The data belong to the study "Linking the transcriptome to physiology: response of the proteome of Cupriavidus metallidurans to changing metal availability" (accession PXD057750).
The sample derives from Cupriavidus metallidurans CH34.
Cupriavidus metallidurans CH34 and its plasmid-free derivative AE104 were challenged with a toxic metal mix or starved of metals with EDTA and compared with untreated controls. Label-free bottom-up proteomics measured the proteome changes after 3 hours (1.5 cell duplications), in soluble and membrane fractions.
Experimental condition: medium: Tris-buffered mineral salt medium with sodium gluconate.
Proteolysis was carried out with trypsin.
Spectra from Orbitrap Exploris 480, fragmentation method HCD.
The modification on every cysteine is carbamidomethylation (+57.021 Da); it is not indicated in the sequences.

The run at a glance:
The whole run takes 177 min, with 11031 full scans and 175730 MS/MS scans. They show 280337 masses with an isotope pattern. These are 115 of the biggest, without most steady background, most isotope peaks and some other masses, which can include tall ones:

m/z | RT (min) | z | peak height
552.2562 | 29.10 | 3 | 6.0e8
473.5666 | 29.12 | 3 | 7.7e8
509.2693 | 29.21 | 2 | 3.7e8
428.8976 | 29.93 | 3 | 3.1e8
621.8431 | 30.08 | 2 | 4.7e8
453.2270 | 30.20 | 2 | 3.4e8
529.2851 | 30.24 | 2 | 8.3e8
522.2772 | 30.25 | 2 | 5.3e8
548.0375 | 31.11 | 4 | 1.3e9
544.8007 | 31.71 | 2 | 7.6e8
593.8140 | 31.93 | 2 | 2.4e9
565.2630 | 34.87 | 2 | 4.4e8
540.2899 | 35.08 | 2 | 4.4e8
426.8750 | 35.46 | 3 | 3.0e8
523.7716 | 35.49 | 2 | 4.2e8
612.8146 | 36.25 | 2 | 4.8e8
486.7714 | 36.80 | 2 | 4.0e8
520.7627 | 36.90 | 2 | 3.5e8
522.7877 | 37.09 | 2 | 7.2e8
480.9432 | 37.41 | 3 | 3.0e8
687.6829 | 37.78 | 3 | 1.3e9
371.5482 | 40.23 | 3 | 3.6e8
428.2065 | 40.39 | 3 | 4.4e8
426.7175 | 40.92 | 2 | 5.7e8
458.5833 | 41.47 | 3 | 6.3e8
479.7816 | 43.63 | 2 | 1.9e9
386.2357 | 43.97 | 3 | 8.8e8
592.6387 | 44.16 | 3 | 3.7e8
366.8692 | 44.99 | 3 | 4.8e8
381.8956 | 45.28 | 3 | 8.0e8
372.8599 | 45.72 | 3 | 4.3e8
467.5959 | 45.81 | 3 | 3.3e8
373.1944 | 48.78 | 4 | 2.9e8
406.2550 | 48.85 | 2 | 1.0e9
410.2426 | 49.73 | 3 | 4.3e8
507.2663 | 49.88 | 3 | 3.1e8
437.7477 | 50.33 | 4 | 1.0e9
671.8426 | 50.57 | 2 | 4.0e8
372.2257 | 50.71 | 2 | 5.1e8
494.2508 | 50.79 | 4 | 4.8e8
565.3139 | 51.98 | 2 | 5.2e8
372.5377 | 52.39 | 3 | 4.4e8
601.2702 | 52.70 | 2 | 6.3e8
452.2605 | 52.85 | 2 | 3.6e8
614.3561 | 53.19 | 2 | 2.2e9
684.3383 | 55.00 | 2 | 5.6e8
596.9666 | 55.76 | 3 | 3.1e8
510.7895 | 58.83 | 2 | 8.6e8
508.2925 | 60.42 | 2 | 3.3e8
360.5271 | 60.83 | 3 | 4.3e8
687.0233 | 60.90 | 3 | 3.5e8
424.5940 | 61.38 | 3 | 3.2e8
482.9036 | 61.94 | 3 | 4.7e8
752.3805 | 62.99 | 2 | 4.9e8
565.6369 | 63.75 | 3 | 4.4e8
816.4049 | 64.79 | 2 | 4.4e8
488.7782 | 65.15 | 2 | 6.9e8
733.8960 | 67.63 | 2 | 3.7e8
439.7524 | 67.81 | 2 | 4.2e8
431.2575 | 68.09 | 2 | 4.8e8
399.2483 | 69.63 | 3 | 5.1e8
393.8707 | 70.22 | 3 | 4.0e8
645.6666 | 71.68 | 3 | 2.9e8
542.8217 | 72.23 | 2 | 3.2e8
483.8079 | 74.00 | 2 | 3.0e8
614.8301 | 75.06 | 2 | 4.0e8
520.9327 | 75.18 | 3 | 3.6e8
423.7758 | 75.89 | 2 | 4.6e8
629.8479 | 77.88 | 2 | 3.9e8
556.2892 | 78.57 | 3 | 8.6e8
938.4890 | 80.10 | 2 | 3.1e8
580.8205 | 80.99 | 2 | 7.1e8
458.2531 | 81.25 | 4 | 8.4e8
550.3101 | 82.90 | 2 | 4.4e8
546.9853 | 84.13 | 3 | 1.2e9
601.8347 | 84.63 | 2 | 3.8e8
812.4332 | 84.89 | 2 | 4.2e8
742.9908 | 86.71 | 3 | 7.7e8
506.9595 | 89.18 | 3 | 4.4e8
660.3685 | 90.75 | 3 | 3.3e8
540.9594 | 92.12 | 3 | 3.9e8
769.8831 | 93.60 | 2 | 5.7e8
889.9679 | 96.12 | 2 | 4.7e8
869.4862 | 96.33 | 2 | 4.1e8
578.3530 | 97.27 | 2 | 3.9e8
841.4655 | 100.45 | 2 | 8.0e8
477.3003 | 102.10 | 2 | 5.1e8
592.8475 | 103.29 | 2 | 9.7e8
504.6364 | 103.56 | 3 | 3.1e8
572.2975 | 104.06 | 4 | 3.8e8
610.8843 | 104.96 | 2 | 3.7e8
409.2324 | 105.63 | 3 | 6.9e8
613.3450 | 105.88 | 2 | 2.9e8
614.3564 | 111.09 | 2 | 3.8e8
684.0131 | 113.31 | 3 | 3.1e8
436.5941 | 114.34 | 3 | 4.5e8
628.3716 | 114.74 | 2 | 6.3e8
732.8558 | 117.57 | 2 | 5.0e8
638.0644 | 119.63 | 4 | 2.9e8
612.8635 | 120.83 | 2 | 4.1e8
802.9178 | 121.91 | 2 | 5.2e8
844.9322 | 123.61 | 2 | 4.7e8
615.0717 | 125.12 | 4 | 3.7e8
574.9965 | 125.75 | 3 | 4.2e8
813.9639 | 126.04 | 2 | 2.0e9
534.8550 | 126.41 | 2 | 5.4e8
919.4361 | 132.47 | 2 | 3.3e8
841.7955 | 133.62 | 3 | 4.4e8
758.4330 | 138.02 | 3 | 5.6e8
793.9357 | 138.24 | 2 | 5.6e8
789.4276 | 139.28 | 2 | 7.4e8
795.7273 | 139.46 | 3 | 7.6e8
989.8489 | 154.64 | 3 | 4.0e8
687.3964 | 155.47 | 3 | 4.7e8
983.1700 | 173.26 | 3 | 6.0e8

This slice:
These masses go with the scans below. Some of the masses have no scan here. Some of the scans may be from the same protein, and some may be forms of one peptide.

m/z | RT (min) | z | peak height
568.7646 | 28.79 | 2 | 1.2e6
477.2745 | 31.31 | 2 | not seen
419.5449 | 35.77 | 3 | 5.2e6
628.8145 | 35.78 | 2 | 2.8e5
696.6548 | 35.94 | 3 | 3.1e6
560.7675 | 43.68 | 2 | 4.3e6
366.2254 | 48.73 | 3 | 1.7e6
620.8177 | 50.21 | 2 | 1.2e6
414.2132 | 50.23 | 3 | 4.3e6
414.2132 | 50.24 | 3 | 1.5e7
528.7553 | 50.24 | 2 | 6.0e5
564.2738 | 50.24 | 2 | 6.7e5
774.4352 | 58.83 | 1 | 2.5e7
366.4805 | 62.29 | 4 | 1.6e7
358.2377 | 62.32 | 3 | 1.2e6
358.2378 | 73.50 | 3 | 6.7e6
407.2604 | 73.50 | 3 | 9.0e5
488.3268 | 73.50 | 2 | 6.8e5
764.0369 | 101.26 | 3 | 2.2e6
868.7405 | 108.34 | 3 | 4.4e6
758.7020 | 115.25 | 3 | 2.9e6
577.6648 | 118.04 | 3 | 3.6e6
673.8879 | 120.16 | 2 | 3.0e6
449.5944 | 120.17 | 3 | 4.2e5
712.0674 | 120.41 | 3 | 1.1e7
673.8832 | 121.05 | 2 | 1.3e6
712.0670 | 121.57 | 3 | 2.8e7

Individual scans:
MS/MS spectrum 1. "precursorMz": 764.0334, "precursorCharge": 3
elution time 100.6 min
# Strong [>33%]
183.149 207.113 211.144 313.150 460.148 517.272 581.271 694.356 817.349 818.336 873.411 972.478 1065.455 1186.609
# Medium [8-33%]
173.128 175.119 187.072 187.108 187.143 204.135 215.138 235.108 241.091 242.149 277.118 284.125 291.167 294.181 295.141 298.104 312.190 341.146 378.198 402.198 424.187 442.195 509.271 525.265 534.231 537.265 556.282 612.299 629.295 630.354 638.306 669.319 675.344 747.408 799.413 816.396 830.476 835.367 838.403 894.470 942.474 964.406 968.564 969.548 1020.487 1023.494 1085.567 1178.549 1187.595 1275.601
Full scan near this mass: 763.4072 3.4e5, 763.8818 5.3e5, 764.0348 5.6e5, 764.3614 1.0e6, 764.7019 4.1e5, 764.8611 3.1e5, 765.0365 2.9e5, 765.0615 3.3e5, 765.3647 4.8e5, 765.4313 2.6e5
Assignment: AALQQYYPSCDVSILGM(ox)TTR, probability 90%
Fragment annotation: 175.119 -> y1, 517.272 -> y5-CH4SO, 581.271 -> y5, 630.354 -> y6-CH4SO, 669.319 -> y12-H2O²⁺, 675.344 -> b6, 694.356 -> y6, 830.476 -> y8-CH4SO, 838.403 -> b7, 894.470 -> y8

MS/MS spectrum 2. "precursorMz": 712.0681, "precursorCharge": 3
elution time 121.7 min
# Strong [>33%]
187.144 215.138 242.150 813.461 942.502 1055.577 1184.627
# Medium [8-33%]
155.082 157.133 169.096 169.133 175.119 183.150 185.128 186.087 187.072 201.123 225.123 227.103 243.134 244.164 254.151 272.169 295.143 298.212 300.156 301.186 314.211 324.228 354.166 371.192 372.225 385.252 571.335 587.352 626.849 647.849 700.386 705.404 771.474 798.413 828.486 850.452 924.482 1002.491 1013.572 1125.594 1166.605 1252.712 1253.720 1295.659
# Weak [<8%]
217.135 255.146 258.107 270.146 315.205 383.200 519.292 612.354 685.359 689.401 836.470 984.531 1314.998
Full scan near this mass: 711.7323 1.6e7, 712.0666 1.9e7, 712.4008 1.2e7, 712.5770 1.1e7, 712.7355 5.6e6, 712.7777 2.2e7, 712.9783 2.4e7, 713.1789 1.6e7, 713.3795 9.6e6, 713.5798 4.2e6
Assignment: ALIAPESSLPAAGQGALGIEIR, probability 90%
Fragment annotation: 157.133 -> a2, 175.119 -> y1, 185.128 -> b2, 298.212 -> b3, 587.352 -> y5, 626.849 -> y13²⁺, 771.474 -> y7, 828.486 -> y8, 1013.572 -> y10, 1252.712 -> y13, 1253.720 -> y13 iso1

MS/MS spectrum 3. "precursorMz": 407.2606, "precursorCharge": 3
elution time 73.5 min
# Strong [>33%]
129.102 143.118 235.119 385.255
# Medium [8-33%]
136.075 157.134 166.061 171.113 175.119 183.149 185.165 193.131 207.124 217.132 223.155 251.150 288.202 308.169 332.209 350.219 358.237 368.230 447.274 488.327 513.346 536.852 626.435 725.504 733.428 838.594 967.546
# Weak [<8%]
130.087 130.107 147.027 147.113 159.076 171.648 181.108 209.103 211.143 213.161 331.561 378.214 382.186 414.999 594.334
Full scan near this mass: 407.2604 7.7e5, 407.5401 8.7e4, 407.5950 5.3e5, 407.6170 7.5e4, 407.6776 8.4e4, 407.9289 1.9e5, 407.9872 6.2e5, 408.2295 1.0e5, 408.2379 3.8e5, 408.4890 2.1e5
Assignment: FPHLVIKPLR, probability 99%
Fragment annotation: 175.119 -> y1, 193.131 -> y3²⁺, 217.132 -> a2, 288.202 -> y2, 350.219 -> internal HLV, 358.237 -> y9³⁺, 368.230 -> y3-NH3, 382.186 -> b3, 385.255 -> y3, 447.274 -> internal PHLV, 488.327 -> y8²⁺, 513.346 -> y4, 536.852 -> y9²⁺, 594.334 -> b5, 626.435 -> y5, 725.504 -> y6, 838.594 -> y7

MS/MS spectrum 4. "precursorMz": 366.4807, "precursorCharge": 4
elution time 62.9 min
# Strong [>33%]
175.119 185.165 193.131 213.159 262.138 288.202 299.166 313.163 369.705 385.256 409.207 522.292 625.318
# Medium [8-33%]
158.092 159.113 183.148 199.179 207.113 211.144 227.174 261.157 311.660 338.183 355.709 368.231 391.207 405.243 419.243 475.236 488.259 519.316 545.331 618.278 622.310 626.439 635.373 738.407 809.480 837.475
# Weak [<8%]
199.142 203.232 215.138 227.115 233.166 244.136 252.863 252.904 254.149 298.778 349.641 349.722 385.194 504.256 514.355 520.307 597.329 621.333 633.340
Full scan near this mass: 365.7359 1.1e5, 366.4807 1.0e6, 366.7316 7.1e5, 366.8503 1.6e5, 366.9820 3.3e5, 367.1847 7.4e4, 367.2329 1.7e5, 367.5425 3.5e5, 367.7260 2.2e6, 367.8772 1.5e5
Relative to scan 3, the neutral mass is about 243.13 Da heavier. Recurring here: scan 3's y1, y2, y3, y3²⁺ and y5. Moved by the same mass: that scan's b3 to 625.318 (b5 here), b5 to 837.475 (b7 here).
Assignment: SRFPHLVIKPLR, probability 99%
Fragment annotation: 158.092 -> y1-NH3, 175.119 -> y1, 183.148 -> internal PL-CO, 185.165 -> internal LV-CO, 193.131 -> y3²⁺, 211.144 -> internal PL, 213.159 -> internal LV, 227.115 -> b2-NH3, 244.136 -> b2, 288.202 -> y2, 313.163 -> b5²⁺, 368.231 -> y3-NH3, 369.705 -> b6²⁺, 385.256 -> y3, 391.207 -> b3, 419.243 -> b7²⁺, 488.259 -> b4, 597.329 -> a5, 625.318 -> b5, 626.439 -> y5, 738.407 -> b6, 809.480 -> a7, 837.475 -> b7

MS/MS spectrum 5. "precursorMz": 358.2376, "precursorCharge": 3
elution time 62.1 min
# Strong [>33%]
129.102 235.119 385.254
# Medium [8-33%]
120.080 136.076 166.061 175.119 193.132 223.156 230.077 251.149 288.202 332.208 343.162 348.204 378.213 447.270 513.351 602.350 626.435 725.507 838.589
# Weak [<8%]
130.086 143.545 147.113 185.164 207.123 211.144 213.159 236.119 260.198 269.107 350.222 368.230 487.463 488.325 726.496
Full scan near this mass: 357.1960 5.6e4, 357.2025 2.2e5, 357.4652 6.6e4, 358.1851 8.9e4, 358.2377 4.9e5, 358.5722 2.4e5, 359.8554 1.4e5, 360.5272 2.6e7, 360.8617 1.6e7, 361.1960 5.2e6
Against scan 3, the neutral mass is about 147.07 Da lighter. The peaks in common include scan 3's y2, y3, y3²⁺, y4, y5, y6, y7 and y8²⁺. Shifted by that mass: scan 3's b3 to 235.119 (b2 here), b5 to 447.270 (b4 here).
Assignment: PHLVIKPLR, probability 99%
Fragment annotation: 175.119 -> y1, 185.164 -> internal LV-CO, 193.132 -> y3²⁺, 207.123 -> a2, 211.144 -> internal PL, 213.159 -> internal LV, 223.156 -> internal HL-CO, 235.119 -> b2, 251.149 -> internal HL, 288.202 -> y2, 348.204 -> b3, 368.230 -> y3-NH3, 385.254 -> y3, 447.270 -> b4, 488.325 -> y8²⁺, 513.351 -> y4, 626.435 -> y5, 725.507 -> y6, 838.589 -> y7

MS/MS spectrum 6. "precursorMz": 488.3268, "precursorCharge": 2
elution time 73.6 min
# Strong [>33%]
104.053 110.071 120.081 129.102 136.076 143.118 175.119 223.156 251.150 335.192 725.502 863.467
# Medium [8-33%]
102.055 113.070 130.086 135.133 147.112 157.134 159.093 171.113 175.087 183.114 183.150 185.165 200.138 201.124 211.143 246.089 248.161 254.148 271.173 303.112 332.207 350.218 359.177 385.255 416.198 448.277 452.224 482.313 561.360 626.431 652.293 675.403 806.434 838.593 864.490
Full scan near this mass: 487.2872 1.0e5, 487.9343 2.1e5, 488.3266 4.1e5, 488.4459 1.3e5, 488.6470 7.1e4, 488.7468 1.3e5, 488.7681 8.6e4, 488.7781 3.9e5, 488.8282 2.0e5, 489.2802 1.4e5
Compared with scan 5, the neutral mass is about 97.05 Da lighter. Shared peaks include scan 5's y1, y3, y5, y6 and y7. Shifted by that mass: that scan's b3 to 251.150 (b2 here), b4 to 350.218 (b3 here).
Assignment: HLVIKPLR, probability 98%
Fragment annotation: 110.071 -> H immonium, 175.119 -> y1, 223.156 -> a2, 251.150 -> b2, 271.173 -> y2-NH3, 332.207 -> b3-H2O, 350.218 -> b3, 385.255 -> y3, 626.431 -> y5, 725.502 -> y6, 838.593 -> y7

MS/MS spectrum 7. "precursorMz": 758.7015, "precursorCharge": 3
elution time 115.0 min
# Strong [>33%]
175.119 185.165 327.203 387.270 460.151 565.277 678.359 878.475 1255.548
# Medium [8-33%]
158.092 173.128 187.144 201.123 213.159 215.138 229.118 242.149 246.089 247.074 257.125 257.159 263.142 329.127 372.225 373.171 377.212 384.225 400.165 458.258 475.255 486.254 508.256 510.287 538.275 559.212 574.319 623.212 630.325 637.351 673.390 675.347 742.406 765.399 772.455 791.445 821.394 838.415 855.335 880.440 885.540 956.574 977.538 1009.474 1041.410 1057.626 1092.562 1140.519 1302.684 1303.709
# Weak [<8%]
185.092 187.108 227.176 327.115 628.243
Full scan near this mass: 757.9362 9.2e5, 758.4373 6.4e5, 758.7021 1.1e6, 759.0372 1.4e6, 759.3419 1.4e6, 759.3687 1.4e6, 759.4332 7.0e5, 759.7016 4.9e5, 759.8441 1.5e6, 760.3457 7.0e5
Against scan 1, this peptide measures about 16.00 Da lighter. The peaks in common include that scan's b6, b7 and y1. Shifted by that mass: scan 1's y5 to 565.277, y6 to 678.359, y8 to 878.475.
Assignment: AALQQYYPSCDVSILGMTTR, probability 99%
Fragment annotation: 158.092 -> y1-NH3, 175.119 -> y1, 377.212 -> y3, 384.225 -> b4, 460.151 -> internal PSCD, 508.256 -> y4, 538.275 -> y10-NH3²⁺, 565.277 -> y5, 675.347 -> b6, 678.359 -> y6, 791.445 -> y7, 821.394 -> b7-NH3, 838.415 -> b7, 878.475 -> y8, 977.538 -> y9, 1092.562 -> y10
Another precursor seems to contribute: IVNMTALVVVDAAAK/2 at m/z 757.93, with 213.159 -> b2, 327.203 -> b3, 475.255 -> y5, 574.319 -> y6, 630.325 -> b6, 673.390 -> y7, 772.455 -> y8, 885.540 -> y9, 956.574 -> y10, 1057.626 -> y11

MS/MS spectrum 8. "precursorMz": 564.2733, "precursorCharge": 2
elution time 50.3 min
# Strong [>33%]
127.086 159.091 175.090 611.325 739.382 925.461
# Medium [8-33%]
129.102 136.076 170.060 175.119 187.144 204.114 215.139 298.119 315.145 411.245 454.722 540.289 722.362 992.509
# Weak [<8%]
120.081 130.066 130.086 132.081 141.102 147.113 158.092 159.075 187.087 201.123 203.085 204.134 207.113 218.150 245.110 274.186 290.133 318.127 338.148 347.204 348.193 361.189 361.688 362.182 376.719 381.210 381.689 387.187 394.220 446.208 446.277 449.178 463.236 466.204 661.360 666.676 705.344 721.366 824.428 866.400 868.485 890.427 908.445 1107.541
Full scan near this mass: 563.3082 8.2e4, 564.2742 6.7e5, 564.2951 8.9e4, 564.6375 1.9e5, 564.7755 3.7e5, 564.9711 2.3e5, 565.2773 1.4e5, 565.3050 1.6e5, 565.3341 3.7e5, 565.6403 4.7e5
Assignment: AMWQAEHVR, probability 99%
Fragment annotation: 158.092 -> y1-NH3, 159.091 -> W immonium, 175.090 -> a2, 175.119 -> y1, 203.085 -> b2, 274.186 -> y2, 290.133 -> internal MW-CO, 315.145 -> internal WQ, 318.127 -> internal MW, 338.148 -> internal AEH, 361.189 -> y6-H2O²⁺, 394.220 -> y3-NH3, 411.245 -> y3, 454.722 -> y7-NH3²⁺, 463.236 -> y7²⁺, 466.204 -> internal QAEH, 540.289 -> y4, 611.325 -> y5, 721.366 -> y6-H2O, 722.362 -> y6-NH3, 739.382 -> y6, 908.445 -> y7-NH3, 925.461 -> y7

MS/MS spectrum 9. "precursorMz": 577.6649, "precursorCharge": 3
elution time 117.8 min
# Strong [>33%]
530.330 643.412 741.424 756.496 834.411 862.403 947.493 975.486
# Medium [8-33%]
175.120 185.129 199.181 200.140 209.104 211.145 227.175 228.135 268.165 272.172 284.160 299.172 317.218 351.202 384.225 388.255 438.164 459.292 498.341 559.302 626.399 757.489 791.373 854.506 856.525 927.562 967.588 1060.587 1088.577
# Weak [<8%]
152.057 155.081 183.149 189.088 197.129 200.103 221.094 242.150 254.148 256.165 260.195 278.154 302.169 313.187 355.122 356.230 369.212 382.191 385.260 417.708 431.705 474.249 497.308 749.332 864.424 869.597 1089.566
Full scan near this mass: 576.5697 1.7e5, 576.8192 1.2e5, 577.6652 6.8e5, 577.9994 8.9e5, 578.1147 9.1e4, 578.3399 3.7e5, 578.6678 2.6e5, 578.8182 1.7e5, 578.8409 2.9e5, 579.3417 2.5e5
Assignment: LDRGEYGAIILAAAGLK, probability 99%
Fragment annotation: 185.129 -> internal AI, 199.181 -> internal II-CO, 200.103 -> internal AAG, 221.094 -> internal YG, 227.175 -> internal II, 242.150 -> internal GAI, 256.165 -> internal LAA, 260.195 -> y2, 313.187 -> internal AAGL, 317.218 -> y3, 388.255 -> y4, 431.705 -> b8²⁺, 459.292 -> y5, 530.330 -> y6, 643.412 -> y7, 756.496 -> y8, 791.373 -> b7, 834.411 -> a8, 862.403 -> b8, 947.493 -> a9, 975.486 -> b9, 1088.577 -> b10
Another precursor seems to contribute: STLLDQLIPR/2 at m/z 578.34, with 175.120 -> y1, 189.088 -> b2, 272.172 -> y2, 302.169 -> b3, 498.341 -> y4, 626.399 -> y5, 741.424 -> y6, 854.506 -> y7, 967.588 -> y8

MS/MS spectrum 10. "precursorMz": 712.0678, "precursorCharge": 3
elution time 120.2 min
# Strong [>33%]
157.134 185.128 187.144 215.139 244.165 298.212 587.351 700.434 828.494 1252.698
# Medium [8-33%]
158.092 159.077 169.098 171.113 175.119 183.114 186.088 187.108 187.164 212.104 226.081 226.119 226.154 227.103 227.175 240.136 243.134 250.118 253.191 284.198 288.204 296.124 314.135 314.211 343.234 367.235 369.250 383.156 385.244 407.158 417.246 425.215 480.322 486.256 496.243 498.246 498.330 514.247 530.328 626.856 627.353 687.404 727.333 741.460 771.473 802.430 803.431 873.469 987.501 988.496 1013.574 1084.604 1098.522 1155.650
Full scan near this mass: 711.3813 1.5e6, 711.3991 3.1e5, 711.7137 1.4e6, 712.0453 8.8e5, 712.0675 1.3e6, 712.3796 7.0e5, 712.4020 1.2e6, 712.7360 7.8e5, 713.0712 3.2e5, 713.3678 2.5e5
Same precursor as scan 2, but 2 min earlier. The peaks in common include that scan's b3, y1, y5, y7, y8, y10, y13 and y13²⁺.
Assignment: ALIAPESSLPAAGQGALGIEIR, probability 99%
Fragment annotation: 157.134 -> a2, 158.092 -> y1-NH3, 169.098 -> internal AP, 171.113 -> internal LG, 175.119 -> y1, 185.128 -> b2, 186.088 -> internal GQ, 227.103 -> internal PE, 227.175 -> internal LI, 240.136 -> internal PAA, 243.134 -> internal IE, 284.198 -> internal LGI, 288.204 -> y2, 296.124 -> internal PES-H2O, 298.212 -> b3, 314.135 -> internal PES, 369.250 -> b4, 417.246 -> y3, 425.215 -> internal PAAGQ, 514.247 -> internal PESSL, 530.328 -> y4, 587.351 -> y5, 626.856 -> y13²⁺, 627.353 -> y13²⁺ iso1, 700.434 -> y6, 771.473 -> y7, 828.494 -> y8, 1013.574 -> y10, 1084.604 -> y11, 1155.650 -> y12, 1252.698 -> y13
Another precursor seems to contribute: TLVAILENYQNADGSVTVPK/3 at m/z 711.38, with 215.139 -> b2, 244.165 -> y2, 343.234 -> y3, 385.244 -> b4, 498.330 -> b5, 687.404 -> y7, 802.430 -> y8, 873.469 -> y9

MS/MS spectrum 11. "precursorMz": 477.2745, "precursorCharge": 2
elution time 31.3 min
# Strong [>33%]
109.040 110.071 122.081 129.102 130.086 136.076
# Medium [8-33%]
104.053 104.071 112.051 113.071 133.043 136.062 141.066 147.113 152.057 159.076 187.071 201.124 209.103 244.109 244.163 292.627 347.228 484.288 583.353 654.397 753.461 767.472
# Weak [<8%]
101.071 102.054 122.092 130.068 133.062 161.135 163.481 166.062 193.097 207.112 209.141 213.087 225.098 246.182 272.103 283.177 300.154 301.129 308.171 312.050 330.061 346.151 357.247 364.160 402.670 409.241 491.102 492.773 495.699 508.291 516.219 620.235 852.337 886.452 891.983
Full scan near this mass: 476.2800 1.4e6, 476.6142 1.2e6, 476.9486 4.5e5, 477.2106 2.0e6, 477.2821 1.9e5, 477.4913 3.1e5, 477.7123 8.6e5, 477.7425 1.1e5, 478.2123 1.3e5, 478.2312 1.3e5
Assignment: ADLAVHSLK, probability 99%
Fragment annotation: 110.071 -> H immonium, 129.102 -> y1-H2O, 130.086 -> y1-NH3, 147.113 -> y1, 159.076 -> a2, 187.071 -> b2, 283.177 -> y5-H2O²⁺, 300.154 -> b3, 308.171 -> internal AVH, 347.228 -> y3, 484.288 -> y4, 583.353 -> y5, 654.397 -> y6, 767.472 -> y7

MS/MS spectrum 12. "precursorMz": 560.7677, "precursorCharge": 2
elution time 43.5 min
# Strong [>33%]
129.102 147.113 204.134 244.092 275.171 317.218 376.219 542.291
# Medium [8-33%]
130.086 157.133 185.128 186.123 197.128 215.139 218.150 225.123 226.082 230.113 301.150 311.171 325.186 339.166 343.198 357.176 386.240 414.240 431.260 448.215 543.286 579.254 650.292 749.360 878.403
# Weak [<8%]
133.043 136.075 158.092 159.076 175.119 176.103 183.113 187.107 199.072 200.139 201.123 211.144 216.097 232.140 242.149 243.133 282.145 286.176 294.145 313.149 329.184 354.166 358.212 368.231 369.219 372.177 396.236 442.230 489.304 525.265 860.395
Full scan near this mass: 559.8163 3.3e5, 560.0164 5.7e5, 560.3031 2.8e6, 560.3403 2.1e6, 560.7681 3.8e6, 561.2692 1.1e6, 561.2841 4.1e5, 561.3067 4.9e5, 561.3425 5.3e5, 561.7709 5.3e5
Assignment: ELEVAMSEGR, probability 99%
Fragment annotation: 158.092 -> y1-NH3, 175.119 -> y1, 215.139 -> a2, 225.123 -> b2-H2O, 232.140 -> y2, 243.133 -> b2, 354.166 -> b3-H2O, 372.177 -> b3, 448.215 -> y4, 579.254 -> y5, 650.292 -> y6, 749.360 -> y7, 860.395 -> y8-H2O, 878.403 -> y8

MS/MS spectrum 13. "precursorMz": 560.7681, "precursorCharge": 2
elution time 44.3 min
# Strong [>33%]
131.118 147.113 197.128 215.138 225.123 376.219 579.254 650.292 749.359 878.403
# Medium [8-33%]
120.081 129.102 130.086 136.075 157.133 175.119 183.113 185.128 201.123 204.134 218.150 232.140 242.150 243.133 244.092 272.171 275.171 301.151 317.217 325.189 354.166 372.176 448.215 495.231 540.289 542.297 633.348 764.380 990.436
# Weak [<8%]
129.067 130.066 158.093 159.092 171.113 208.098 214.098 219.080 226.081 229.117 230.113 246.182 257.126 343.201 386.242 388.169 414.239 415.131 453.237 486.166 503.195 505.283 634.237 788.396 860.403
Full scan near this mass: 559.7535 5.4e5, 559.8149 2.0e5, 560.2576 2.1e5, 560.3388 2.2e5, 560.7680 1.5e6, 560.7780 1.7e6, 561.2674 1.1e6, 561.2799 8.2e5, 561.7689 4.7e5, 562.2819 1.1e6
The same precursor as scan 12. The peaks in common include scan 12's b3, y1, y2, y4, y5, y6, y7 and y8.
Assignment: ELEVAMSEGR, probability 99%
Fragment annotation: 158.093 -> y1-NH3, 171.113 -> internal VA, 175.119 -> y1, 201.123 -> internal EV-CO, 215.138 -> a2, 219.080 -> internal MS, 225.123 -> b2-H2O, 229.117 -> internal EV, 232.140 -> y2, 243.133 -> b2, 354.166 -> b3-H2O, 372.176 -> b3, 448.215 -> y4, 453.237 -> b4-H2O, 579.254 -> y5, 650.292 -> y6, 749.359 -> y7, 878.403 -> y8

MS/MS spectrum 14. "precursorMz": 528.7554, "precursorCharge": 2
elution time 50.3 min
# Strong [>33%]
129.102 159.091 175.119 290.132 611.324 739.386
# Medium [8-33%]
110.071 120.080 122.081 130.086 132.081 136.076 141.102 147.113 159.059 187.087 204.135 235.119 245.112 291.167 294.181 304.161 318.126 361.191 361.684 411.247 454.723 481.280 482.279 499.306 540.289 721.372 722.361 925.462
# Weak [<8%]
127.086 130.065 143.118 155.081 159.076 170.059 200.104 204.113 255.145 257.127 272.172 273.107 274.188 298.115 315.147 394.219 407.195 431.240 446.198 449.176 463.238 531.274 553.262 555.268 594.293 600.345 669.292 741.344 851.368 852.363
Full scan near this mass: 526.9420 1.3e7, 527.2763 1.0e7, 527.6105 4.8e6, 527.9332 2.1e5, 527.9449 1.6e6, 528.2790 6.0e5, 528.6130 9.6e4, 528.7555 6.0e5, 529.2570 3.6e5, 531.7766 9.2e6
Against scan 8, the neutral mass is about 71.04 Da lighter. The two peak together, so the shorter may have broken off the longer in the ion source. Recurring here: that scan's y1, y2, y3, y4, y5, y6, y7 and y7²⁺.
Assignment: MWQAEHVR, probability 99%
Fragment annotation: 110.071 -> H immonium, 159.091 -> W immonium, 175.119 -> y1, 200.104 -> internal QA, 274.188 -> y2, 290.132 -> a2, 315.147 -> internal WQ, 318.126 -> b2, 361.191 -> y6-H2O²⁺, 361.684 -> y6-NH3²⁺, 394.219 -> y3-NH3, 411.247 -> y3, 454.723 -> y7-NH3²⁺, 463.238 -> y7²⁺, 540.289 -> y4, 594.293 -> y5-NH3, 611.324 -> y5, 721.372 -> y6-H2O, 722.361 -> y6-NH3, 739.386 -> y6, 925.462 -> y7

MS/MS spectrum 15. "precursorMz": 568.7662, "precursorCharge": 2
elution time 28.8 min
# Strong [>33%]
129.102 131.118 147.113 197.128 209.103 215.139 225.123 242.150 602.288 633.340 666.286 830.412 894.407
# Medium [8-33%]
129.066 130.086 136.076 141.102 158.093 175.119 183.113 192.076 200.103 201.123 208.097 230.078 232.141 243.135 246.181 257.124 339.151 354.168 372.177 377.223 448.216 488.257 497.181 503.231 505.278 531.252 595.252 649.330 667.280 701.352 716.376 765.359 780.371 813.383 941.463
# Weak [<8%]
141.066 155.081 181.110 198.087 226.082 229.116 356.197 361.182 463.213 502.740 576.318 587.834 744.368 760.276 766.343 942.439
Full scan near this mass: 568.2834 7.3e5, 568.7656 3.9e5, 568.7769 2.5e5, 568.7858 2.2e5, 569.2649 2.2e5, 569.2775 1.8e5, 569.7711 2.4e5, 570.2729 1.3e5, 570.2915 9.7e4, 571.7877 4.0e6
Relative to scan 13, the neutral mass is about 16.00 Da heavier. Recurring here: scan 13's b2, b3, y1, y2 and y4. Moved by the same mass: that scan's y5 to 595.252, y6 to 666.286, y7 to 765.359, y8 to 894.407.
Assignment: ELEVAM(ox)SEGR, probability 99%
Fragment annotation: 158.093 -> y1-NH3, 175.119 -> y1, 215.139 -> a2, 225.123 -> b2-H2O, 232.141 -> y2, 243.135 -> b2, 354.168 -> b3-H2O, 361.182 -> y3, 372.177 -> b3, 448.216 -> y4, 531.252 -> y5-CH4SO, 595.252 -> y5, 602.288 -> y6-CH4SO, 666.286 -> y6, 765.359 -> y7, 894.407 -> y8
Another precursor seems to contribute: LQNM(ox)GAQMVK/2 at m/z 568.28, with 147.113 -> y1, 242.150 -> b2, 246.181 -> y2, 377.223 -> y3, 503.231 -> b4, 505.278 -> y4, 576.318 -> y5, 633.340 -> y6, 780.371 -> y7

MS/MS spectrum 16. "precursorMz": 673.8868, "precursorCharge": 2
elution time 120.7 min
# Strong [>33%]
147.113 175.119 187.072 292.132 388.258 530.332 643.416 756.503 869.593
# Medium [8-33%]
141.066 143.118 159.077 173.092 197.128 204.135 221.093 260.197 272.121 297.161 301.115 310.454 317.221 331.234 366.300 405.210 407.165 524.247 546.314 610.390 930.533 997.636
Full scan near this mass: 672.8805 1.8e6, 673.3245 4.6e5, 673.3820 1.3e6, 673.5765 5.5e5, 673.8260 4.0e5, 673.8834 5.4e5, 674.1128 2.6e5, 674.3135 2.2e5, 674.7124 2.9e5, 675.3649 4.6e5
Against scan 9, the neutral mass is about 384.21 Da lighter. The peaks in common include scan 9's y2, y3, y4, y6, y7 and y8.
Assignment: GEYGAIILAAAGLK, probability 99%
Fragment annotation: 147.113 -> y1, 159.077 -> a2, 187.072 -> b2, 221.093 -> internal YG, 260.197 -> y2, 292.132 -> internal YGA, 317.221 -> y3, 388.258 -> y4, 530.332 -> y6, 643.416 -> y7, 756.503 -> y8, 869.593 -> y9, 997.636 -> y11

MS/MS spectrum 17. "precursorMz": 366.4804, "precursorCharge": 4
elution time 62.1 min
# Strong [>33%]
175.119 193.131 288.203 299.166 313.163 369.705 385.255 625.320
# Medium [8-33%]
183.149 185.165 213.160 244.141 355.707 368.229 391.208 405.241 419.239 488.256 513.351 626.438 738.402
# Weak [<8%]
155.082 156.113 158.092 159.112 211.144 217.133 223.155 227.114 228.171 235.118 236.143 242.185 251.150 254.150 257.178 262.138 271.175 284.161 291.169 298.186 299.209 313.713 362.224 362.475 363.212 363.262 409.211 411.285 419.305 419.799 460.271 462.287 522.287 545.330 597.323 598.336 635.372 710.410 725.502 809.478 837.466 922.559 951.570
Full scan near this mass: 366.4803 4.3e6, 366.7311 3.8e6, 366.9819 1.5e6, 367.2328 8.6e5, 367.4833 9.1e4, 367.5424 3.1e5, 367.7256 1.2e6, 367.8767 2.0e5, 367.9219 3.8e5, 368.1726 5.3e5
The same precursor as scan 4. Shared peaks include that scan's b6²⁺, b7, b7²⁺, y1, y2, y3, y3²⁺ and y5.
Assignment: SRFPHLVIKPLR, probability 99%
Fragment annotation: 158.092 -> y1-NH3, 175.119 -> y1, 183.149 -> internal PL-CO, 185.165 -> internal LV-CO, 193.131 -> y3²⁺, 211.144 -> internal PL, 213.160 -> internal LV, 223.155 -> internal HL-CO, 227.114 -> b2-NH3, 235.118 -> internal PH, 242.185 -> internal IK, 244.141 -> b2, 251.150 -> internal HL, 257.178 -> y4²⁺, 271.175 -> y2-NH3, 288.203 -> y2, 313.163 -> b5²⁺, 362.224 -> precursor-NH3⁴⁺, 362.475 -> precursor-NH3⁴⁺ iso1, 363.212 -> a3, 368.229 -> y3-NH3, 369.705 -> b6²⁺, 385.255 -> y3, 391.208 -> b3, 411.285 -> y7-NH3²⁺, 419.239 -> b7²⁺, 419.799 -> y7²⁺, 488.256 -> b4, 513.351 -> y4, 597.323 -> a5, 625.320 -> b5, 626.438 -> y5, 710.410 -> a6, 725.502 -> y6, 738.402 -> b6, 809.478 -> a7, 837.466 -> b7

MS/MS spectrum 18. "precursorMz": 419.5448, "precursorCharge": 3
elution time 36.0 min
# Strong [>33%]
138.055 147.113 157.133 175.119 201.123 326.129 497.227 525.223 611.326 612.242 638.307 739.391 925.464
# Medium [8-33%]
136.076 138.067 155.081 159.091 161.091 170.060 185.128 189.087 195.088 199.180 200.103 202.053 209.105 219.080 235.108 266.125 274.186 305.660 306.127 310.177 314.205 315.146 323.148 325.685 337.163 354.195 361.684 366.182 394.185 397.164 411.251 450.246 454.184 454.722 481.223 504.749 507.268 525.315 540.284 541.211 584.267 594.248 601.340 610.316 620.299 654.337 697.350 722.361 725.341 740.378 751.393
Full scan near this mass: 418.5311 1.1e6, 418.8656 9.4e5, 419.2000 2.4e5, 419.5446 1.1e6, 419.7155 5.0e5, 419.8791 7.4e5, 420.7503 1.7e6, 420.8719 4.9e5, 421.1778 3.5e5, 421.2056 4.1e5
Against scan 8, this peptide measures about 129.08 Da heavier. The peaks in common include that scan's y1, y2, y3, y4, y5, y6 and y7.
Assignment: LAM(ox)WQAEHVR, probability 99%
Fragment annotation: 157.133 -> a2, 159.091 -> W immonium, 175.119 -> y1, 185.128 -> b2, 274.186 -> y2, 361.684 -> y6-NH3²⁺, 411.251 -> y3, 454.722 -> y7-NH3²⁺, 540.284 -> y4, 611.326 -> y5, 722.361 -> y6-NH3, 739.391 -> y6, 925.464 -> y7

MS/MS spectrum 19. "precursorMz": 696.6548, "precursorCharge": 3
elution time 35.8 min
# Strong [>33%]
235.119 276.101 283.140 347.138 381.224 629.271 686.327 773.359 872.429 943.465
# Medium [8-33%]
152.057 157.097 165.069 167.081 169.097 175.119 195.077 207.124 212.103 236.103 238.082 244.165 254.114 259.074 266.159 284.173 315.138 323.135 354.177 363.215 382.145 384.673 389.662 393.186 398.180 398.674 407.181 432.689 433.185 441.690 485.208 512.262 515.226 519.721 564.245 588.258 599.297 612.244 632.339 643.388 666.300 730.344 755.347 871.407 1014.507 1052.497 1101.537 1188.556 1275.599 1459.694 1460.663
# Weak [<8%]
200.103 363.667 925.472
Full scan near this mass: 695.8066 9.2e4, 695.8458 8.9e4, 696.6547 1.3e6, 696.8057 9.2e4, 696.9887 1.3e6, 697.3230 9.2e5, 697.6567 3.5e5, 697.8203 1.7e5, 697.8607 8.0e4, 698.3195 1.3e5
Assignment: M(ox)QAPANPSSSSAAVSSSMPHK, probability 99%
Fragment annotation: 169.097 -> internal AP, 200.103 -> internal QA, 207.124 -> internal PH-CO, 212.103 -> b2-CH4SO, 235.119 -> internal PH, 259.074 -> b2-NH3, 266.159 -> y2-H2O, 276.101 -> b2, 283.140 -> b3-CH4SO, 284.173 -> y2, 347.138 -> b3, 354.177 -> internal APAN, 363.215 -> y3-H2O, 381.224 -> y3, 512.262 -> y4, 515.226 -> b5, 599.297 -> y5, 612.244 -> b6-NH3, 629.271 -> b6, 686.327 -> y6, 730.344 -> y15²⁺, 755.347 -> y7-H2O, 773.359 -> y7, 871.407 -> y18²⁺, 872.429 -> y8, 943.465 -> y9, 1014.507 -> y10, 1101.537 -> y11, 1188.556 -> y12, 1275.599 -> y13, 1459.694 -> y15

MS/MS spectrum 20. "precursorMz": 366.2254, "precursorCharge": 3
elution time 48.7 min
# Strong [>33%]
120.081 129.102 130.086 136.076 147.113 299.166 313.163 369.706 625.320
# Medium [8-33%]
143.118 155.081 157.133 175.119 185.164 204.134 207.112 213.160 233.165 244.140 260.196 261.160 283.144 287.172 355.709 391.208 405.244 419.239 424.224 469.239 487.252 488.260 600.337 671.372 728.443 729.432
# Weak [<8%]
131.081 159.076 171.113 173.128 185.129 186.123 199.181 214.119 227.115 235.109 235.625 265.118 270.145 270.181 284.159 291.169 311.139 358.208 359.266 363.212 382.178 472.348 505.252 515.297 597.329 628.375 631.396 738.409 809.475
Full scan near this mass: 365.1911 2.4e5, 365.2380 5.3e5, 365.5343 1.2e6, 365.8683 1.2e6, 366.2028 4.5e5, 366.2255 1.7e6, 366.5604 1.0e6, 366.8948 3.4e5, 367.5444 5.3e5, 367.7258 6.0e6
Compared with scan 17, this peptide measures about 366.24 Da lighter. The peaks in common include scan 17's b2, b3, b4, b5, b5²⁺, b6, b6²⁺ and b7²⁺. Shifted by that mass: scan 17's y4 to 147.113 (y1 here), y5 to 260.196 (y2 here), y6 to 359.266 (y3 here).
Assignment: SRFPHLVIK, probability 99%
Fragment annotation: 120.081 -> F immonium, 129.102 -> y1-H2O, 130.086 -> y1-NH3, 147.113 -> y1, 185.164 -> internal LV-CO, 213.160 -> internal LV, 227.115 -> b2-NH3, 244.140 -> b2, 260.196 -> y2, 313.163 -> b5²⁺, 359.266 -> y3, 363.212 -> a3, 369.706 -> b6²⁺, 391.208 -> b3, 419.239 -> b7²⁺, 472.348 -> y4, 488.260 -> b4, 597.329 -> a5, 625.320 -> b5, 738.409 -> b6

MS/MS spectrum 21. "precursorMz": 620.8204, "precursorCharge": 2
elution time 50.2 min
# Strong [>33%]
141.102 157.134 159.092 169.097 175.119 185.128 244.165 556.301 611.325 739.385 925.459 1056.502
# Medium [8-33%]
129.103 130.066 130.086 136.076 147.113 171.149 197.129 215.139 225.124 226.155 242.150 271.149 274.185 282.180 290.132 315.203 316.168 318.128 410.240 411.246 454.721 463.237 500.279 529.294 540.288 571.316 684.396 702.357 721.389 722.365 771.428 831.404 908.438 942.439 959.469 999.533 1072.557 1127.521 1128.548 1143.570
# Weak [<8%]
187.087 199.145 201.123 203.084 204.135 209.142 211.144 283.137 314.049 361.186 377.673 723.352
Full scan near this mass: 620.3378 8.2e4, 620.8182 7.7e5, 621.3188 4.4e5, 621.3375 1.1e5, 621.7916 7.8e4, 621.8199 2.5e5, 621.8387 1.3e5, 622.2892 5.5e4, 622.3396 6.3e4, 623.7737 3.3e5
Relative to scan 18, the neutral mass is about 15.99 Da lighter. Recurring here: scan 18's b2, y1, y2, y3, y4, y5, y6 and y7.
Assignment: LAMWQAEHVR, probability 90%
Fragment annotation: 157.134 -> a2, 159.092 -> W immonium, 175.119 -> y1, 185.128 -> b2, 203.084 -> internal AM, 274.185 -> y2, 290.132 -> internal MW-CO, 316.168 -> b3, 318.128 -> internal MW, 361.186 -> y6-H2O²⁺, 411.246 -> y3, 454.721 -> y7-NH3²⁺, 463.237 -> y7²⁺, 540.288 -> y4, 611.325 -> y5, 739.385 -> y6, 908.438 -> y7-NH3, 925.459 -> y7, 1056.502 -> y8

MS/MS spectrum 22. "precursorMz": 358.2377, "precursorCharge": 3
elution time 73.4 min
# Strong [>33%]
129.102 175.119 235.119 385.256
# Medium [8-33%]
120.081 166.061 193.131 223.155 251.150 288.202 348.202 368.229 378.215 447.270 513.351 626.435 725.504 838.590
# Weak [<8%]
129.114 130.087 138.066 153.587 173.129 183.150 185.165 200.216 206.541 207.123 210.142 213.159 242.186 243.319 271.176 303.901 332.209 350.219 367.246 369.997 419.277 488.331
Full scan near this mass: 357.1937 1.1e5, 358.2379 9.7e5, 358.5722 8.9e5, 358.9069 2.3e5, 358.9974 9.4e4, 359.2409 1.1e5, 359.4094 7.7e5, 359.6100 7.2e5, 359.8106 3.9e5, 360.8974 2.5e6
The same precursor as scan 5, but 11 min later. The peaks in common include that scan's y2, y3, y3²⁺, y4, y5, y6, y7 and y8²⁺.
Assignment: PHLVIKPLR, probability 99%
Fragment annotation: 129.114 -> R immonium, 175.119 -> y1, 185.165 -> internal LV-CO, 193.131 -> y3²⁺, 207.123 -> a2, 213.159 -> internal LV, 223.155 -> internal HL-CO, 235.119 -> b2, 242.186 -> internal IK, 251.150 -> internal HL, 271.176 -> y2-NH3, 288.202 -> y2, 348.202 -> b3, 350.219 -> internal HLV, 367.246 -> y3-H2O, 368.229 -> y3-NH3, 385.256 -> y3, 419.277 -> a4, 447.270 -> b4, 488.331 -> y8²⁺, 513.351 -> y4, 626.435 -> y5, 725.504 -> y6, 838.590 -> y7

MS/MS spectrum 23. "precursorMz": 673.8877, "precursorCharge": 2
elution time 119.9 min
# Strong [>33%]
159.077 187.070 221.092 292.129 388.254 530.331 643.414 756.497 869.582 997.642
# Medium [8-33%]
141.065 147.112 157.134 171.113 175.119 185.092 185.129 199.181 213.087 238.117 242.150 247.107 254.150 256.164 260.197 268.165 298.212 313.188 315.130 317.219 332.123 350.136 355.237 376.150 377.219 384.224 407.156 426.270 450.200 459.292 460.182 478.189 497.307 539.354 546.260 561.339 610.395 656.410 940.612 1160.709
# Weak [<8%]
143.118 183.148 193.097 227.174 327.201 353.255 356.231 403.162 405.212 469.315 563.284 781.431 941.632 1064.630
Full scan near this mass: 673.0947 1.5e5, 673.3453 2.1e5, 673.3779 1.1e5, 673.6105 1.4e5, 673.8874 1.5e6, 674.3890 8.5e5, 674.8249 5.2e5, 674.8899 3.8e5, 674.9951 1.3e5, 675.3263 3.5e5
The same precursor as scan 16. Shared peaks include that scan's y2, y3, y4, y6, y7, y8, y9 and y11.
Assignment: GEYGAIILAAAGLK, probability 99%
Fragment annotation: 143.118 -> internal GL-CO, 147.112 -> y1, 157.134 -> internal AI-CO, 159.077 -> a2, 171.113 -> internal GL, 185.129 -> internal AI, 187.070 -> b2, 193.097 -> internal YG-CO, 199.181 -> internal II-CO, 221.092 -> internal YG, 227.174 -> internal II, 242.150 -> internal GAI, 256.164 -> internal LAA, 260.197 -> y2, 292.129 -> internal YGA, 298.212 -> internal AII, 313.188 -> internal AAGL, 317.219 -> y3, 327.201 -> internal LAAA, 332.123 -> b3-H2O, 350.136 -> b3, 355.237 -> internal GAII, 388.254 -> y4, 405.212 -> internal YGAI, 407.156 -> b4, 450.200 -> a5, 459.292 -> y5, 460.182 -> b5-H2O, 478.189 -> b5, 530.331 -> y6, 643.414 -> y7, 756.497 -> y8, 869.582 -> y9, 940.612 -> y10, 997.642 -> y11, 1160.709 -> y12

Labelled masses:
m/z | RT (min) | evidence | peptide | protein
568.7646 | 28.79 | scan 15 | ELEVAM(ox)SEGR | hemC
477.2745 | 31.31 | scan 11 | ADLAVHSLK | hemC
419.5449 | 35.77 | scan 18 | LAM(ox)WQAEHVR | hemC
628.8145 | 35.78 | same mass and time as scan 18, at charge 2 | LAM(ox)WQAEHVR | hemC
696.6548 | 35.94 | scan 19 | M(ox)QAPANPSSSSAAVSSSMPHK | hemC
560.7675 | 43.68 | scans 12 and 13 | ELEVAMSEGR | hemC
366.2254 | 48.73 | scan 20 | SRFPHLVIK | hemC
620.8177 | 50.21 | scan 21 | LAMWQAEHVR | hemC
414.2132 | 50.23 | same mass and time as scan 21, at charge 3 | LAMWQAEHVR | hemC
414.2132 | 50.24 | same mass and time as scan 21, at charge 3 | LAMWQAEHVR | hemC
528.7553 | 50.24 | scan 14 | MWQAEHVR | hemC
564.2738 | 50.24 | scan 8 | AMWQAEHVR | hemC
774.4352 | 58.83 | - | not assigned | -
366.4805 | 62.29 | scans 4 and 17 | SRFPHLVIKPLR | hemC
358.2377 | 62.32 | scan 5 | PHLVIKPLR | hemC
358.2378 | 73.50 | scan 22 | PHLVIKPLR | hemC
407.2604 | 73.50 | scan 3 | FPHLVIKPLR | hemC
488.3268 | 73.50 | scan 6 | HLVIKPLR | hemC
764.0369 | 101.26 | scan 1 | AALQQYYPSCDVSILGM(ox)TTR | hemC
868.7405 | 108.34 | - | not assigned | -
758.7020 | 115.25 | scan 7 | AALQQYYPSCDVSILGMTTR | hemC
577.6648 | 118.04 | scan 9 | LDRGEYGAIILAAAGLK | hemC
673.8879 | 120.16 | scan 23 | GEYGAIILAAAGLK | hemC
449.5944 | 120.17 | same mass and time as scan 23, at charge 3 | GEYGAIILAAAGLK | hemC
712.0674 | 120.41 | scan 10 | ALIAPESSLPAAGQGALGIEIR | hemC
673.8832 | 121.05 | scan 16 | GEYGAIILAAAGLK | hemC
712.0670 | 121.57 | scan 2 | ALIAPESSLPAAGQGALGIEIR | hemC

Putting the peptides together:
- Scans 1, 2, 3, 4, 5, 6, 7, 8, 9, 10, 11, 12, 13, 14, 15, 16, 17, 18, 19, 20, 21, 22 and 23: 15 peptides of Porphobilinogen deaminase (hemC, Q1LJQ4). These scans cover residues 1-21, 31-60, 81-99, 154-165, 175-191 and 201-222 of its 334 residues.